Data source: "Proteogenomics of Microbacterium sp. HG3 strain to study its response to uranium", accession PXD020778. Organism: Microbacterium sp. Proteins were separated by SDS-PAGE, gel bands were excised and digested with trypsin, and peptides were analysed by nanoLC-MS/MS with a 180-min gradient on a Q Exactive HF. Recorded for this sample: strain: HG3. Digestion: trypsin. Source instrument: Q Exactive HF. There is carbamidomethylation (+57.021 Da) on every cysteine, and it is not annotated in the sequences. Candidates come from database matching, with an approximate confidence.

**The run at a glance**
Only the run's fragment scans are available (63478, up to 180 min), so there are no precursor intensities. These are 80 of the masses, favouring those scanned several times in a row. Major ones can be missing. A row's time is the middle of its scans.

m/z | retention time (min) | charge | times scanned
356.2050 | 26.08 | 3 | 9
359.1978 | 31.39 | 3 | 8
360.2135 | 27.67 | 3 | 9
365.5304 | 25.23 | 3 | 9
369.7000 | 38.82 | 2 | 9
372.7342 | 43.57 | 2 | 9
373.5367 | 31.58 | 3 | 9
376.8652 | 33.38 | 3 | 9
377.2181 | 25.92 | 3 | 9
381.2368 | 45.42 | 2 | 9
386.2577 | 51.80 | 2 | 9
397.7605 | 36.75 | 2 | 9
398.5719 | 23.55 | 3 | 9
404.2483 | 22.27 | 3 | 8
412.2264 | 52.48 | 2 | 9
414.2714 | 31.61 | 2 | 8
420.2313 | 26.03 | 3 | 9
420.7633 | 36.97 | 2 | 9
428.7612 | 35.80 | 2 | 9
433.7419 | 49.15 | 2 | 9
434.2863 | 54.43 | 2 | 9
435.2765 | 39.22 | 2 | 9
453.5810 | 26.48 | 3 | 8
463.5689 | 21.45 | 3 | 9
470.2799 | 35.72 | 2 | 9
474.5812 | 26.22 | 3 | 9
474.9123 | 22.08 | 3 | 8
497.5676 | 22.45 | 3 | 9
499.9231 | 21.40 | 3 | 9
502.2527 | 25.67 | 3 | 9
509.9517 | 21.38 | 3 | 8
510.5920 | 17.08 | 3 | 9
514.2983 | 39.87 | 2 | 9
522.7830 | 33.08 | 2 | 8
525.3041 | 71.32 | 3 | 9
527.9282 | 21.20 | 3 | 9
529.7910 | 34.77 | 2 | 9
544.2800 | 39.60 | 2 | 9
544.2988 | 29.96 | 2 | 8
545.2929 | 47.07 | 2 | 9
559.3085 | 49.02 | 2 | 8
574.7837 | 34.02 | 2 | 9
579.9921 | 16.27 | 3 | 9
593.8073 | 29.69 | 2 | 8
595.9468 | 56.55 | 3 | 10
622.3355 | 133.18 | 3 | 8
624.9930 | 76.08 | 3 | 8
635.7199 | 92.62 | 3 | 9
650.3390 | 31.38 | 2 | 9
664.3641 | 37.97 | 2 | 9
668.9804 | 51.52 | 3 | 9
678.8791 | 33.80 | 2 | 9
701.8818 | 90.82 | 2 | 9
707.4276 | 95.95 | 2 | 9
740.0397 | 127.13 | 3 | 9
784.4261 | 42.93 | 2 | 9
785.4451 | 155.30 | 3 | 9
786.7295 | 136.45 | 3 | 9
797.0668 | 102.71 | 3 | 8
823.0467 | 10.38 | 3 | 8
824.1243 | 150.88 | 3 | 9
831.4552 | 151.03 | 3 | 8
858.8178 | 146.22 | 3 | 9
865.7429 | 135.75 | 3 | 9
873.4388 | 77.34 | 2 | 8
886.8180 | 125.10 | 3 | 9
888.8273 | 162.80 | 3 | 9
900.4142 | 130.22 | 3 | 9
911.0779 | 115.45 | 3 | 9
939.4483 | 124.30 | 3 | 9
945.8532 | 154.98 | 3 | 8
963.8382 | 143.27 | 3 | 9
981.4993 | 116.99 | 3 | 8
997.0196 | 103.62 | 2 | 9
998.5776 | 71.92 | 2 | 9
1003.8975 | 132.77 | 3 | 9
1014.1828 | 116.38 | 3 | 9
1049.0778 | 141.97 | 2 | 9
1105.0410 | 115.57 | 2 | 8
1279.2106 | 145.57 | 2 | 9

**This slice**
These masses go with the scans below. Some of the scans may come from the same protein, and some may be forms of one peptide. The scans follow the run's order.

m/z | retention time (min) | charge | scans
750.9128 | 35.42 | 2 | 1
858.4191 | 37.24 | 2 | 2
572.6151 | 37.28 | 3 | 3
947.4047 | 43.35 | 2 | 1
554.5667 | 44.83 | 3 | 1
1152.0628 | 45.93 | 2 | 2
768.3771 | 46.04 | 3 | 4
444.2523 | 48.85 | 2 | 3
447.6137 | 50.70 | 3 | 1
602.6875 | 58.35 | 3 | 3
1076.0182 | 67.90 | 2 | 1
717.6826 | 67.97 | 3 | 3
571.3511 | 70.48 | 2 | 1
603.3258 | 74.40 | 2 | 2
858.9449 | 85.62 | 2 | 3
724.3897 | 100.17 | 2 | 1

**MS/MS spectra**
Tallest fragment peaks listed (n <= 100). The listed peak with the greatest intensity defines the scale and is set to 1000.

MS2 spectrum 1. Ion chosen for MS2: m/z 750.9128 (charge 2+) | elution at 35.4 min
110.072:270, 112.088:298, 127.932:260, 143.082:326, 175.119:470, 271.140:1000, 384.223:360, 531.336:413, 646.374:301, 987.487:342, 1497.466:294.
Annotated peaks:
m/z 271.14: b_3+
m/z 175.12: y_1+
m/z 531.34: y_4+
m/z 384.22: b_4+
m/z 987.49: y_9-NH3+
m/z 143.08: b_2+
m/z 112.09: imm. R-NH3
Sequence: AAQLLGVSDDTVRR (90%)
Protein: MerR family transcriptional regulator (MLI01_31400, A0A4Y4B8Q3, Microbacterium maritypicum)

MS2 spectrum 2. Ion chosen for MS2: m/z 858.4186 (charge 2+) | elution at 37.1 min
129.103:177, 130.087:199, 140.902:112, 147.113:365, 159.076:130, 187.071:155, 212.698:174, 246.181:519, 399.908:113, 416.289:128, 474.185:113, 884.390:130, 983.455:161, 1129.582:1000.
Annotated peaks:
m/z 1129.58: y_10+
m/z 246.18: y_2+
m/z 147.11: y_1+
m/z 130.09: y_1-NH3+
m/z 129.10: y_1-H2O+
m/z 187.07: b_2+
m/z 159.08: a_2+
m/z 416.29: y_4+
m/z 474.19: b_5+
Sequence: DAETGLPKEDEDGIVK (90%)
Protein: DNA ligase (ligA, A0AAJ5SGP7, Microbacterium maritypicum)

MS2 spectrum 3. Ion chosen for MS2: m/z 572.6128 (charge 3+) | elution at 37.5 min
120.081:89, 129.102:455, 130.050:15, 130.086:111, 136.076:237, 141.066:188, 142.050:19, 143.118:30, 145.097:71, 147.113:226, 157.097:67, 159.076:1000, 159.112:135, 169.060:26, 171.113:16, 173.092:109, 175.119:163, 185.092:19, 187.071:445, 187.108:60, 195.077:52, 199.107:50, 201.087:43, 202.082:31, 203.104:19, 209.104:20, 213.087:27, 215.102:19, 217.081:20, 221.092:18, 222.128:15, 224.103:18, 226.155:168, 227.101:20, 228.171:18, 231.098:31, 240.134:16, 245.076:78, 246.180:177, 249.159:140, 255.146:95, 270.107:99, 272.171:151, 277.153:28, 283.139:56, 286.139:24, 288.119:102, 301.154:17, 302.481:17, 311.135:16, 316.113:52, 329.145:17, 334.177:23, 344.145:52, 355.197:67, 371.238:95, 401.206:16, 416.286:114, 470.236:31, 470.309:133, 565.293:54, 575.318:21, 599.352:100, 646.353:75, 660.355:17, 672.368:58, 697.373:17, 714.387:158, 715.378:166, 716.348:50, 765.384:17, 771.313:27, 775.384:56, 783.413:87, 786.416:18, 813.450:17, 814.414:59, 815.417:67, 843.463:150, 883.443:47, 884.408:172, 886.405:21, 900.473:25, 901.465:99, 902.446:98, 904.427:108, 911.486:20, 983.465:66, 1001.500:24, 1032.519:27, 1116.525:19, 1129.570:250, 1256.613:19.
The same neutral mass as scan 2, at another charge and at about the same time. The peaks in common include that scan's b_2+, y_1+, y_2+, y_4+ and y_10+.
Annotated peaks:
m/z 159.08: a_2+
m/z 129.10: y_1-H2O+
m/z 187.07: b_2+
m/z 1129.57: y_10+
m/z 147.11: y_1+
m/z 246.18: y_2+
m/z 416.29: y_4+
m/z 130.09: y_1-NH3+
m/z 904.43: y_8+
m/z 288.12: a_3+
m/z 355.20: internal PKE
m/z 775.38: y_7+
m/z 565.29: y_10++
m/z 316.11: b_3+
m/z 1032.52: y_9+
m/z 169.06: b_2-H2O+
m/z 286.14: internal DGI
m/z 886.41: y_8-H2O+
m/z 228.17: y_2-H2O+
m/z 660.36: y_6+
m/z 765.38: y_14++
m/z 401.21: internal ETGL
Sequence: DAETGLPKEDEDGIVK (90%)
Protein: DNA ligase (ligA, A0AAJ5SGP7, Microbacterium maritypicum)
Likely co-fragmented peptide: ATGEREAVSVDEVVPR, 3+, precursor 571.96. Ions: b_2+ 173.09, y_1+ 175.12, y_2+ 272.17, y_3+ 371.24, y_4+ 470.31, y_5+ 599.35, y_7+ 813.45, y_8+ 900.47

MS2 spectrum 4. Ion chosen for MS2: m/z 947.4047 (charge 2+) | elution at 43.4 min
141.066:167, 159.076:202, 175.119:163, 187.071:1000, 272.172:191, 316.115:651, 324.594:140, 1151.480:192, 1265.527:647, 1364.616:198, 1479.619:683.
Annotated peaks:
m/z 187.07: b_2+
m/z 316.12: b_3+
m/z 1265.53: b_12+
m/z 159.08: a_2+
m/z 175.12: y_1+
Sequence: DAELVDDATYDGWMHR (65%); none of these (35%)
Protein: a variant or close relative of DNA ligase (ligA, A0AAJ5SGP7, Microbacterium maritypicum), if the peptide is right

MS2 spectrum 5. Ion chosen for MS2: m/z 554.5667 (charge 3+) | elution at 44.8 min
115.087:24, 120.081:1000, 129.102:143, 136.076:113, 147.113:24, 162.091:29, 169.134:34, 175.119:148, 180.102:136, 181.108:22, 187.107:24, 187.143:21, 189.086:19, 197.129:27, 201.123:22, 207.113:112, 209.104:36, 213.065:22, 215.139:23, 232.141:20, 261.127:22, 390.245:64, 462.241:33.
Annotated peaks: none
Sequence: no peptide assigned

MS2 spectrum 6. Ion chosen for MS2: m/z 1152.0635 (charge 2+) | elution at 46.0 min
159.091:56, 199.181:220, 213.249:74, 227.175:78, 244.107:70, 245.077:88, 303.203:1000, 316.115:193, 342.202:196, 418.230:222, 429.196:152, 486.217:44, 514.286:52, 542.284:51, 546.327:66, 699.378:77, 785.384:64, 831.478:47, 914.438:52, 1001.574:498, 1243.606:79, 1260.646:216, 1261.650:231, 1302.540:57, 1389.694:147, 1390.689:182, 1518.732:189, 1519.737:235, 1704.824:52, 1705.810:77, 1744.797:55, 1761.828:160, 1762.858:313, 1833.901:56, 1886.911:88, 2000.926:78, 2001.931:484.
Annotated peaks:
m/z 303.20: y_3+
m/z 1001.57: y_9+
m/z 1519.74: y_14+ iso1
m/z 1261.65: y_12+ iso1
m/z 418.23: y_4+
m/z 199.18: a_2+
m/z 1260.65: y_12+
m/z 342.20: b_3+
m/z 316.12: internal DEA
m/z 1518.73: y_14+
m/z 1390.69: y_13+ iso1
m/z 1761.83: y_16+
m/z 429.20: internal LDEA
m/z 1389.69: y_13+
m/z 245.08: internal DE
m/z 227.18: b_2+
m/z 2000.93: b_18+
m/z 244.11: internal GW
m/z 546.33: y_5+
m/z 785.38: b_7+
m/z 1302.54: b_12+
m/z 159.09: imm. W
m/z 1744.80: y_16-NH3+
m/z 1704.82: y_15+
m/z 914.44: b_8+
m/z 514.29: a_5+
m/z 542.28: b_5+
m/z 831.48: y_7+
Sequence: LLDEAGWEEGSDGIREKDGVK (99%)

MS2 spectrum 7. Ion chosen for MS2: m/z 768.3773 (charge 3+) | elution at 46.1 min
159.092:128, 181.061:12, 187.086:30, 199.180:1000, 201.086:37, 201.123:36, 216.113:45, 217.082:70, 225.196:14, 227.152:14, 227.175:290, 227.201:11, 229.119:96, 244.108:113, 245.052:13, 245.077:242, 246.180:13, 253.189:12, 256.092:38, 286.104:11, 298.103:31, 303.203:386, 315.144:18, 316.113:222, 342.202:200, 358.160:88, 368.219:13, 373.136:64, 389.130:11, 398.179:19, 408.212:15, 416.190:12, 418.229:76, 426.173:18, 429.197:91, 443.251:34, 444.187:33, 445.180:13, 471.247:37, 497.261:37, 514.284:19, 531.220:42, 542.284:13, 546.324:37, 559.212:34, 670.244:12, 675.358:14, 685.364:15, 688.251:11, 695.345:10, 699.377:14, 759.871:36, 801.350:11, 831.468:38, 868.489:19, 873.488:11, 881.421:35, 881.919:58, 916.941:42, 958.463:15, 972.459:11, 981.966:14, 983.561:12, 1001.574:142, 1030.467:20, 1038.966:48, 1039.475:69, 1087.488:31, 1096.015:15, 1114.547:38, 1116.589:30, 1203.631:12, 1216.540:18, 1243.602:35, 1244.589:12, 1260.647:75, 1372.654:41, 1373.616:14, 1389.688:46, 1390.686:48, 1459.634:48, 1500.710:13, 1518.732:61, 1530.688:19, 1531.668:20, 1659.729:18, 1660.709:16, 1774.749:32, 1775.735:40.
Same neutral mass as scan 6, at another charge and at about the same time. The peaks in common include that scan's y_3+, y_4+, y_5+, y_7+, y_9+, y_12+, y_13+ and y_14+.
Annotated peaks:
m/z 199.18: a_2+
m/z 303.20: y_3+
m/z 227.18: b_2+
m/z 245.08: internal DE
m/z 316.11: internal DEA
m/z 342.20: b_3+
m/z 1001.57: y_9+
m/z 159.09: imm. W
m/z 244.11: internal GW
m/z 229.12: internal LD
m/z 429.20: internal LDEA
m/z 358.16: internal LDE
m/z 418.23: y_4+
m/z 1260.65: y_12+
m/z 217.08: internal DE-CO
m/z 1039.48: y_19++ iso1
m/z 373.14: internal DEAG
m/z 1518.73: y_14+
m/z 881.92: y_16++ iso1
m/z 1390.69: y_13+ iso1
m/z 1038.97: y_19++
m/z 1389.69: y_13+
m/z 216.11: internal GW-CO
m/z 916.94: y_17++
m/z 1372.65: y_13-NH3+
m/z 831.47: y_7+
m/z 546.32: y_5+
m/z 201.09: internal EA
m/z 471.25: b_4+
m/z 201.12: internal LD-CO
m/z 759.87: y_14++
m/z 881.42: y_16++
m/z 443.25: a_4+
m/z 444.19: internal EAGW
m/z 298.10: internal DEA-H2O
m/z 1116.59: y_10+
m/z 1030.47: y_19-NH3++
m/z 514.28: a_5+
m/z 315.14: internal AGW
m/z 675.36: y_6+
m/z 1500.71: y_14-H2O+
m/z 542.28: b_5+
m/z 246.18: y_2+
m/z 983.56: y_9-H2O+
m/z 1203.63: y_11+
m/z 972.46: y_18-H2O++
m/z 389.13: internal EGSD
m/z 695.35: y_13++
Sequence: LLDEAGWEEGSDGIREKDGVK (99%)

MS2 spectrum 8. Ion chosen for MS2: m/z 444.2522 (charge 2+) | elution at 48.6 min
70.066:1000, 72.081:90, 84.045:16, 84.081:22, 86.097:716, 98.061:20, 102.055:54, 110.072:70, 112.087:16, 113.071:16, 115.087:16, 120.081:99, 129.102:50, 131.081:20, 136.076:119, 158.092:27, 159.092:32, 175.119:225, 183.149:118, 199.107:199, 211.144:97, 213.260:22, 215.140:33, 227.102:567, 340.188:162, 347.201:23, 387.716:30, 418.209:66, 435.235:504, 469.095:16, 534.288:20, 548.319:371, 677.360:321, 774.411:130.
Annotated peaks:
m/z 70.07: imm. P
m/z 86.10: imm. L/I
m/z 227.10: internal PE
m/z 435.24: y_3+
m/z 548.32: y_4+
m/z 677.36: y_5+
m/z 175.12: y_1+
m/z 199.11: internal PE-CO
m/z 340.19: b_3+
m/z 774.41: y_6+
m/z 136.08: imm. Y
m/z 183.15: a_2+
m/z 211.14: b_2+
m/z 418.21: y_3-NH3+
m/z 102.06: imm. E
m/z 387.72: y_6++
m/z 158.09: y_1-NH3+
m/z 112.09: imm. R-NH3
m/z 84.05: imm. E-H2O
Sequence: LPEIPYR (99%)
Protein: DNA ligase (ligA, A0AAJ5SGP7, Microbacterium maritypicum)

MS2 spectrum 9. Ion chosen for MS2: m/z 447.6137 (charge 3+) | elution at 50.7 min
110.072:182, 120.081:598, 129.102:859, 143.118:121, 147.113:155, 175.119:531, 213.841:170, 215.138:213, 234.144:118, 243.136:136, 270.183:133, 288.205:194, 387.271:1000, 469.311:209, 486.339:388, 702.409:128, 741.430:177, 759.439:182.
Annotated peaks:
m/z 387.27: y_3+
m/z 120.08: b_3-H2O++
m/z 175.12: y_1+
m/z 486.34: y_4+
m/z 469.31: b_5+
m/z 288.21: y_2+
m/z 759.44: y_7+
m/z 741.43: y_7-H2O+
m/z 270.18: internal GVL
m/z 702.41: y_6+
Sequence: AKGVLIGDTVVLR (98%)
Protein: DNA ligase (ligA, A0AAJ5SGP7, Microbacterium maritypicum)

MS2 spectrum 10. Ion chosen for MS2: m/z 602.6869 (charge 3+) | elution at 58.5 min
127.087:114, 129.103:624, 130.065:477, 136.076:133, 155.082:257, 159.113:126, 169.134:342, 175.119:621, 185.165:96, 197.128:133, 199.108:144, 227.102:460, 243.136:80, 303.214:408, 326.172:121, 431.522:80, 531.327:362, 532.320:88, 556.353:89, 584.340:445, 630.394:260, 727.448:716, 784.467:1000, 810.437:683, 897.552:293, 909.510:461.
Annotated peaks:
m/z 784.47: y_7+
m/z 727.45: y_6+
m/z 810.44: b_8+
m/z 175.12: y_1+
m/z 909.51: b_9+
m/z 227.10: internal PE
m/z 584.34: b_6+
m/z 303.21: y_2+
m/z 531.33: y_4+
m/z 169.13: internal PV-CO
m/z 897.55: y_8+
m/z 630.39: y_5+
m/z 155.08: internal GP
m/z 199.11: internal PE-CO
m/z 197.13: internal PV
m/z 326.17: internal PEV
m/z 127.09: internal GP-CO
Sequence: KAGDVIPEVLGPVVEKR (99%)
Protein: DNA ligase (ligA, A0AAJ5SGP7, Microbacterium maritypicum)

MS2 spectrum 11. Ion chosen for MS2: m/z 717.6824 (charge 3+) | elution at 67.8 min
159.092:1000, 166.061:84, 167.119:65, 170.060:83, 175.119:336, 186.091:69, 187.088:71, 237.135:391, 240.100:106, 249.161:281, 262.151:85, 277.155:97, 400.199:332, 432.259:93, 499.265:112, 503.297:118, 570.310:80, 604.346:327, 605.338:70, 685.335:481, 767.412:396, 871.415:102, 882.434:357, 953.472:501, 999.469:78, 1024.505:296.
Annotated peaks:
m/z 159.09: imm. W
m/z 953.47: y_9+
m/z 685.34: b_6+
m/z 767.41: y_7+
m/z 237.14: b_2+
m/z 882.43: y_8+
m/z 175.12: y_1+
m/z 400.20: b_3+
m/z 604.35: y_6+
m/z 1024.51: y_10+
m/z 503.30: y_5+
m/z 499.27: b_4+
m/z 871.42: b_7+
m/z 432.26: y_4+
m/z 570.31: b_5+
m/z 999.47: b_8+
Sequence: VHYVADWQQAADYTASVAR (99%)

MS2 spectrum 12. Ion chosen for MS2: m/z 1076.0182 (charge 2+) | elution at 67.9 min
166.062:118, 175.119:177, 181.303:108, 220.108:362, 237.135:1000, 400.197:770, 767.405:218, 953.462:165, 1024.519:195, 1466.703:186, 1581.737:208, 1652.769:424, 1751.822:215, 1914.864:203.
The same neutral mass as scan 11, in a different charge state and at about the same time. Shared peaks include that scan's b_2+, b_3+, y_1+, y_7+, y_9+ and y_10+.
Annotated peaks:
m/z 237.14: b_2+
m/z 400.20: b_3+
m/z 1652.77: y_15+
m/z 767.41: y_7+
m/z 1751.82: y_16+
m/z 1581.74: y_14+
m/z 1024.52: y_10+
m/z 1466.70: y_13+
m/z 175.12: y_1+
m/z 953.46: y_9+
Sequence: VHYVADWQQAADYTASVAR (99%)

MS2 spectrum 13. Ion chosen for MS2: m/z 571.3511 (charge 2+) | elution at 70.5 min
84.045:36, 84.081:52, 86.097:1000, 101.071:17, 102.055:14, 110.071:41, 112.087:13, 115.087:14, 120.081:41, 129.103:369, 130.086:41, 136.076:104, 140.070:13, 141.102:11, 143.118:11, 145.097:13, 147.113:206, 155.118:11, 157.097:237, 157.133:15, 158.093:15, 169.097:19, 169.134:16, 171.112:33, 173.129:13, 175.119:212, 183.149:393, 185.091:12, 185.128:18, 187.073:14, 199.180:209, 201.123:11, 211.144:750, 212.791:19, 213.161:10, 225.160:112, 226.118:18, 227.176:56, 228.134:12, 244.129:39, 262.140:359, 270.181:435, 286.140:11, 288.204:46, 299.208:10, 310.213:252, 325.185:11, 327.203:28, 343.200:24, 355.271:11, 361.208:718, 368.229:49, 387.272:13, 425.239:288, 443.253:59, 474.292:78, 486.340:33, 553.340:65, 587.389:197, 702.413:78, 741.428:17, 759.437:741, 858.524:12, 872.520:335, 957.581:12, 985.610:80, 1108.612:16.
Compared with scan 9, this peptide measures about 199.13 Da lighter. Recurring here: scan 9's y_1+, y_2+, y_3+, y_4+, y_6+ and y_7+. Moved by the same mass: that scan's b_5+ to 270.18 (b_3+ here).
Annotated peaks:
m/z 86.10: imm. L/I
m/z 759.44: y_7+
m/z 270.18: b_3+
m/z 129.10: a_2+
m/z 872.52: y_8+
m/z 157.10: b_2+
m/z 175.12: y_1+
m/z 199.18: internal LI-CO
m/z 587.39: y_5+
m/z 985.61: y_9+
m/z 702.41: y_6+
m/z 227.18: internal LI
m/z 288.20: y_2+
m/z 171.11: internal IG
m/z 486.34: y_4+
m/z 343.20: y_6-NH3++
m/z 741.43: y_7-H2O+
m/z 158.09: y_1-NH3+
m/z 173.13: internal TV-CO
m/z 387.27: y_3+
m/z 112.09: imm. R-NH3
m/z 286.14: internal IGD
m/z 201.12: internal TV
m/z 143.12: internal IG-CO
m/z 213.16: internal VL
Sequence: GVLIGDTVVLR (99%)
Protein: DNA ligase (ligA, A0AAJ5SGP7, Microbacterium maritypicum)

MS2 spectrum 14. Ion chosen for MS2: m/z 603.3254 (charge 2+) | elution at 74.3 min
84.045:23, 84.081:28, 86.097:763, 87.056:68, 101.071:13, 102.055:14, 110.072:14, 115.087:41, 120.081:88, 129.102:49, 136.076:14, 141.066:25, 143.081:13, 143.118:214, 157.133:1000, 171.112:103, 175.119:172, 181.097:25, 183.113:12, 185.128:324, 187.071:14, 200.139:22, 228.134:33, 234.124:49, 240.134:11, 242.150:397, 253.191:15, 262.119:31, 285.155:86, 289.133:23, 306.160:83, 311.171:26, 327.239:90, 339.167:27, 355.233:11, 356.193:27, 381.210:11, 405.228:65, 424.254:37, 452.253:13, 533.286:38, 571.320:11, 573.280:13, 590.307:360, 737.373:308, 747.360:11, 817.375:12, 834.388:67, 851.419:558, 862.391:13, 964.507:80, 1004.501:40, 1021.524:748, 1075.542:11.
Annotated peaks:
m/z 157.13: a_2+
m/z 86.10: imm. L/I
m/z 1021.52: y_9+
m/z 851.42: y_7+
m/z 242.15: b_3+
m/z 590.31: y_5+
m/z 185.13: b_2+
m/z 737.37: y_6+
m/z 143.12: internal IG-CO
m/z 175.12: y_1+
m/z 171.11: internal IG
m/z 327.24: a_4+
m/z 120.08: imm. F
m/z 285.16: internal GLN
m/z 306.16: y_2+
m/z 964.51: y_8+
m/z 87.06: imm. N
m/z 834.39: y_7-NH3+
m/z 405.23: y_3+
m/z 234.12: internal NF-CO
m/z 1004.50: y_9-NH3+
m/z 533.29: y_4+
m/z 228.13: internal LN
m/z 262.12: internal NF
m/z 84.05: imm. Q-NH3
m/z 289.13: y_2-NH3+
m/z 200.14: internal LN-CO
m/z 452.25: b_5-NH3+
m/z 573.28: y_5-NH3+
m/z 101.07: imm. Q
m/z 355.23: b_4+
Sequence: AIGLNFGQVMR (99%)
Protein: Amino acid ABC transporter permease (NMQ05_06640, A0ACD4B9R8, Microbacterium maritypicum)

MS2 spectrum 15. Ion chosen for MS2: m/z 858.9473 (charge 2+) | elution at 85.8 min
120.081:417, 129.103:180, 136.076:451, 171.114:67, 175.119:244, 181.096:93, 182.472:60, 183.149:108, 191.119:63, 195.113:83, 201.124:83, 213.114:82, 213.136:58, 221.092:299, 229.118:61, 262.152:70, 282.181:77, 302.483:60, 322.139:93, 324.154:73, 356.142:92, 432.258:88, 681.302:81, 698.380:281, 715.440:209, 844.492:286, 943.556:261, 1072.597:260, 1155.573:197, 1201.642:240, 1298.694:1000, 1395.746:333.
Annotated peaks:
m/z 1298.69: y_12+
m/z 136.08: imm. Y
m/z 1395.75: y_13+
m/z 221.09: b_2+
m/z 844.49: y_8+
m/z 698.38: y_13++
m/z 943.56: y_9+
m/z 1072.60: y_10+
m/z 175.12: y_1+
m/z 1201.64: y_11+
m/z 715.44: y_7+
m/z 322.14: b_3+
m/z 356.14: internal PEE
m/z 432.26: y_4+
m/z 195.11: internal PP
m/z 201.12: internal EV-CO
m/z 324.15: internal PPE
m/z 262.15: y_2+
m/z 171.11: internal GL
m/z 229.12: internal EV
Sequence: YGTPPEEVEGLLAVSR (99%)

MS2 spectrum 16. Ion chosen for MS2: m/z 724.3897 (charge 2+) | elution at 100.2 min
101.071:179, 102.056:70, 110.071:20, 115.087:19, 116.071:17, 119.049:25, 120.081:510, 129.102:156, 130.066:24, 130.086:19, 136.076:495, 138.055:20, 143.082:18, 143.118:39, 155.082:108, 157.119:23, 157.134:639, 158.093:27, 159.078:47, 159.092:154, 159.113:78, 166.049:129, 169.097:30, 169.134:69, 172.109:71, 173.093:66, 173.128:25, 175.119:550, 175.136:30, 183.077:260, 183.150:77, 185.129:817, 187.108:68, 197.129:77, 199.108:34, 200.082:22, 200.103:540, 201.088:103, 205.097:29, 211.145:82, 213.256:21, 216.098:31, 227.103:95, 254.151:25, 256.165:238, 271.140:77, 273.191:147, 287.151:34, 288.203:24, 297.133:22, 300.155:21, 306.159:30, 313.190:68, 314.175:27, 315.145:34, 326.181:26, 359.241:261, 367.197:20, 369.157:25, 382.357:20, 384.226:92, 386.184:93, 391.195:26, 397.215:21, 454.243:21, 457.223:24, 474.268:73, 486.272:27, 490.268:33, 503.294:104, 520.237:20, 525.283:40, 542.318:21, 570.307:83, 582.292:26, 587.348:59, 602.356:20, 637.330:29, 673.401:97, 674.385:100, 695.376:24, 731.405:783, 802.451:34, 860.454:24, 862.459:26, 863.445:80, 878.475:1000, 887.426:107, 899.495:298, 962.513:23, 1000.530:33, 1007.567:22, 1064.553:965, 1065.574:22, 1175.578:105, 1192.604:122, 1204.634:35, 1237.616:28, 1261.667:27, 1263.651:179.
Annotated peaks:
m/z 878.48: y_8+
m/z 1064.55: y_9+
m/z 185.13: b_2+
m/z 731.41: y_7+
m/z 157.13: a_2+
m/z 175.12: y_1+
m/z 200.10: internal AQ
m/z 120.08: imm. F
m/z 359.24: y_3+
m/z 256.17: b_3+
m/z 101.07: imm. Q
m/z 1263.65: y_11+
m/z 159.09: imm. W
m/z 1192.60: y_10+
m/z 1175.58: y_10-NH3+
m/z 674.39: y_6+
m/z 386.18: internal AQW
m/z 384.23: b_4+
m/z 570.31: b_5+
m/z 474.27: y_4+
m/z 172.11: internal AQ-CO
m/z 313.19: internal LAQ
m/z 587.35: y_5+
m/z 287.15: internal QW-CO
m/z 315.15: internal QW
m/z 205.10: internal FG
m/z 158.09: y_1-NH3+
m/z 288.20: y_2+
m/z 300.16: internal LDA
m/z 367.20: b_4-NH3+
Sequence: ALAQWFGSLDAIR (99%)
Protein: DNA ligase (ligA, A0AAJ5SGP7, Microbacterium maritypicum)

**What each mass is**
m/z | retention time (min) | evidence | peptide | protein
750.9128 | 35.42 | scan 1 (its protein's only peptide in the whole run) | AAQLLGVSDDTVRR | MerR family transcriptional regulator (A0A4Y4B8Q3) (rests on one peptide)
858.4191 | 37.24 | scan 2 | DAETGLPKEDEDGIVK | ligA
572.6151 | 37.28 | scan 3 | DAETGLPKEDEDGIVK | ligA
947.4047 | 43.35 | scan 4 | DAELVDDATYDGWMHR (uncertain) | a variant or close relative of ligA, if the peptide is right
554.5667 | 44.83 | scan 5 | not assigned | -
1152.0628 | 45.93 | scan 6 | LLDEAGWEEGSDGIREKDGVK | -
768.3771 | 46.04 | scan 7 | LLDEAGWEEGSDGIREKDGVK | -
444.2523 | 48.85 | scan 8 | LPEIPYR | ligA
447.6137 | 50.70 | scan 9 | AKGVLIGDTVVLR | ligA
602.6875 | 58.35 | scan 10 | KAGDVIPEVLGPVVEKR | ligA
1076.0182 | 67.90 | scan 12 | VHYVADWQQAADYTASVAR | -
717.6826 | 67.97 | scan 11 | VHYVADWQQAADYTASVAR | -
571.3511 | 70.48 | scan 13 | GVLIGDTVVLR | ligA
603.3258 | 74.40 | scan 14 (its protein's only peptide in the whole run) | AIGLNFGQVMR | Amino acid ABC transporter permease (A0ACD4B9R8) (rests on one peptide)
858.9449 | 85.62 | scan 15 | YGTPPEEVEGLLAVSR | -
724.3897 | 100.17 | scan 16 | ALAQWFGSLDAIR | ligA

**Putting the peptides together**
- Scans 2, 3, 8, 9, 10, 13 and 16: 6 peptides of DNA ligase (ligA, A0AAJ5SGP7, Microbacterium maritypicum). These scans cover residues 156-162, 411-440, 542-557 and 618-630 of its 777 residues. Scan 4 may belong here too.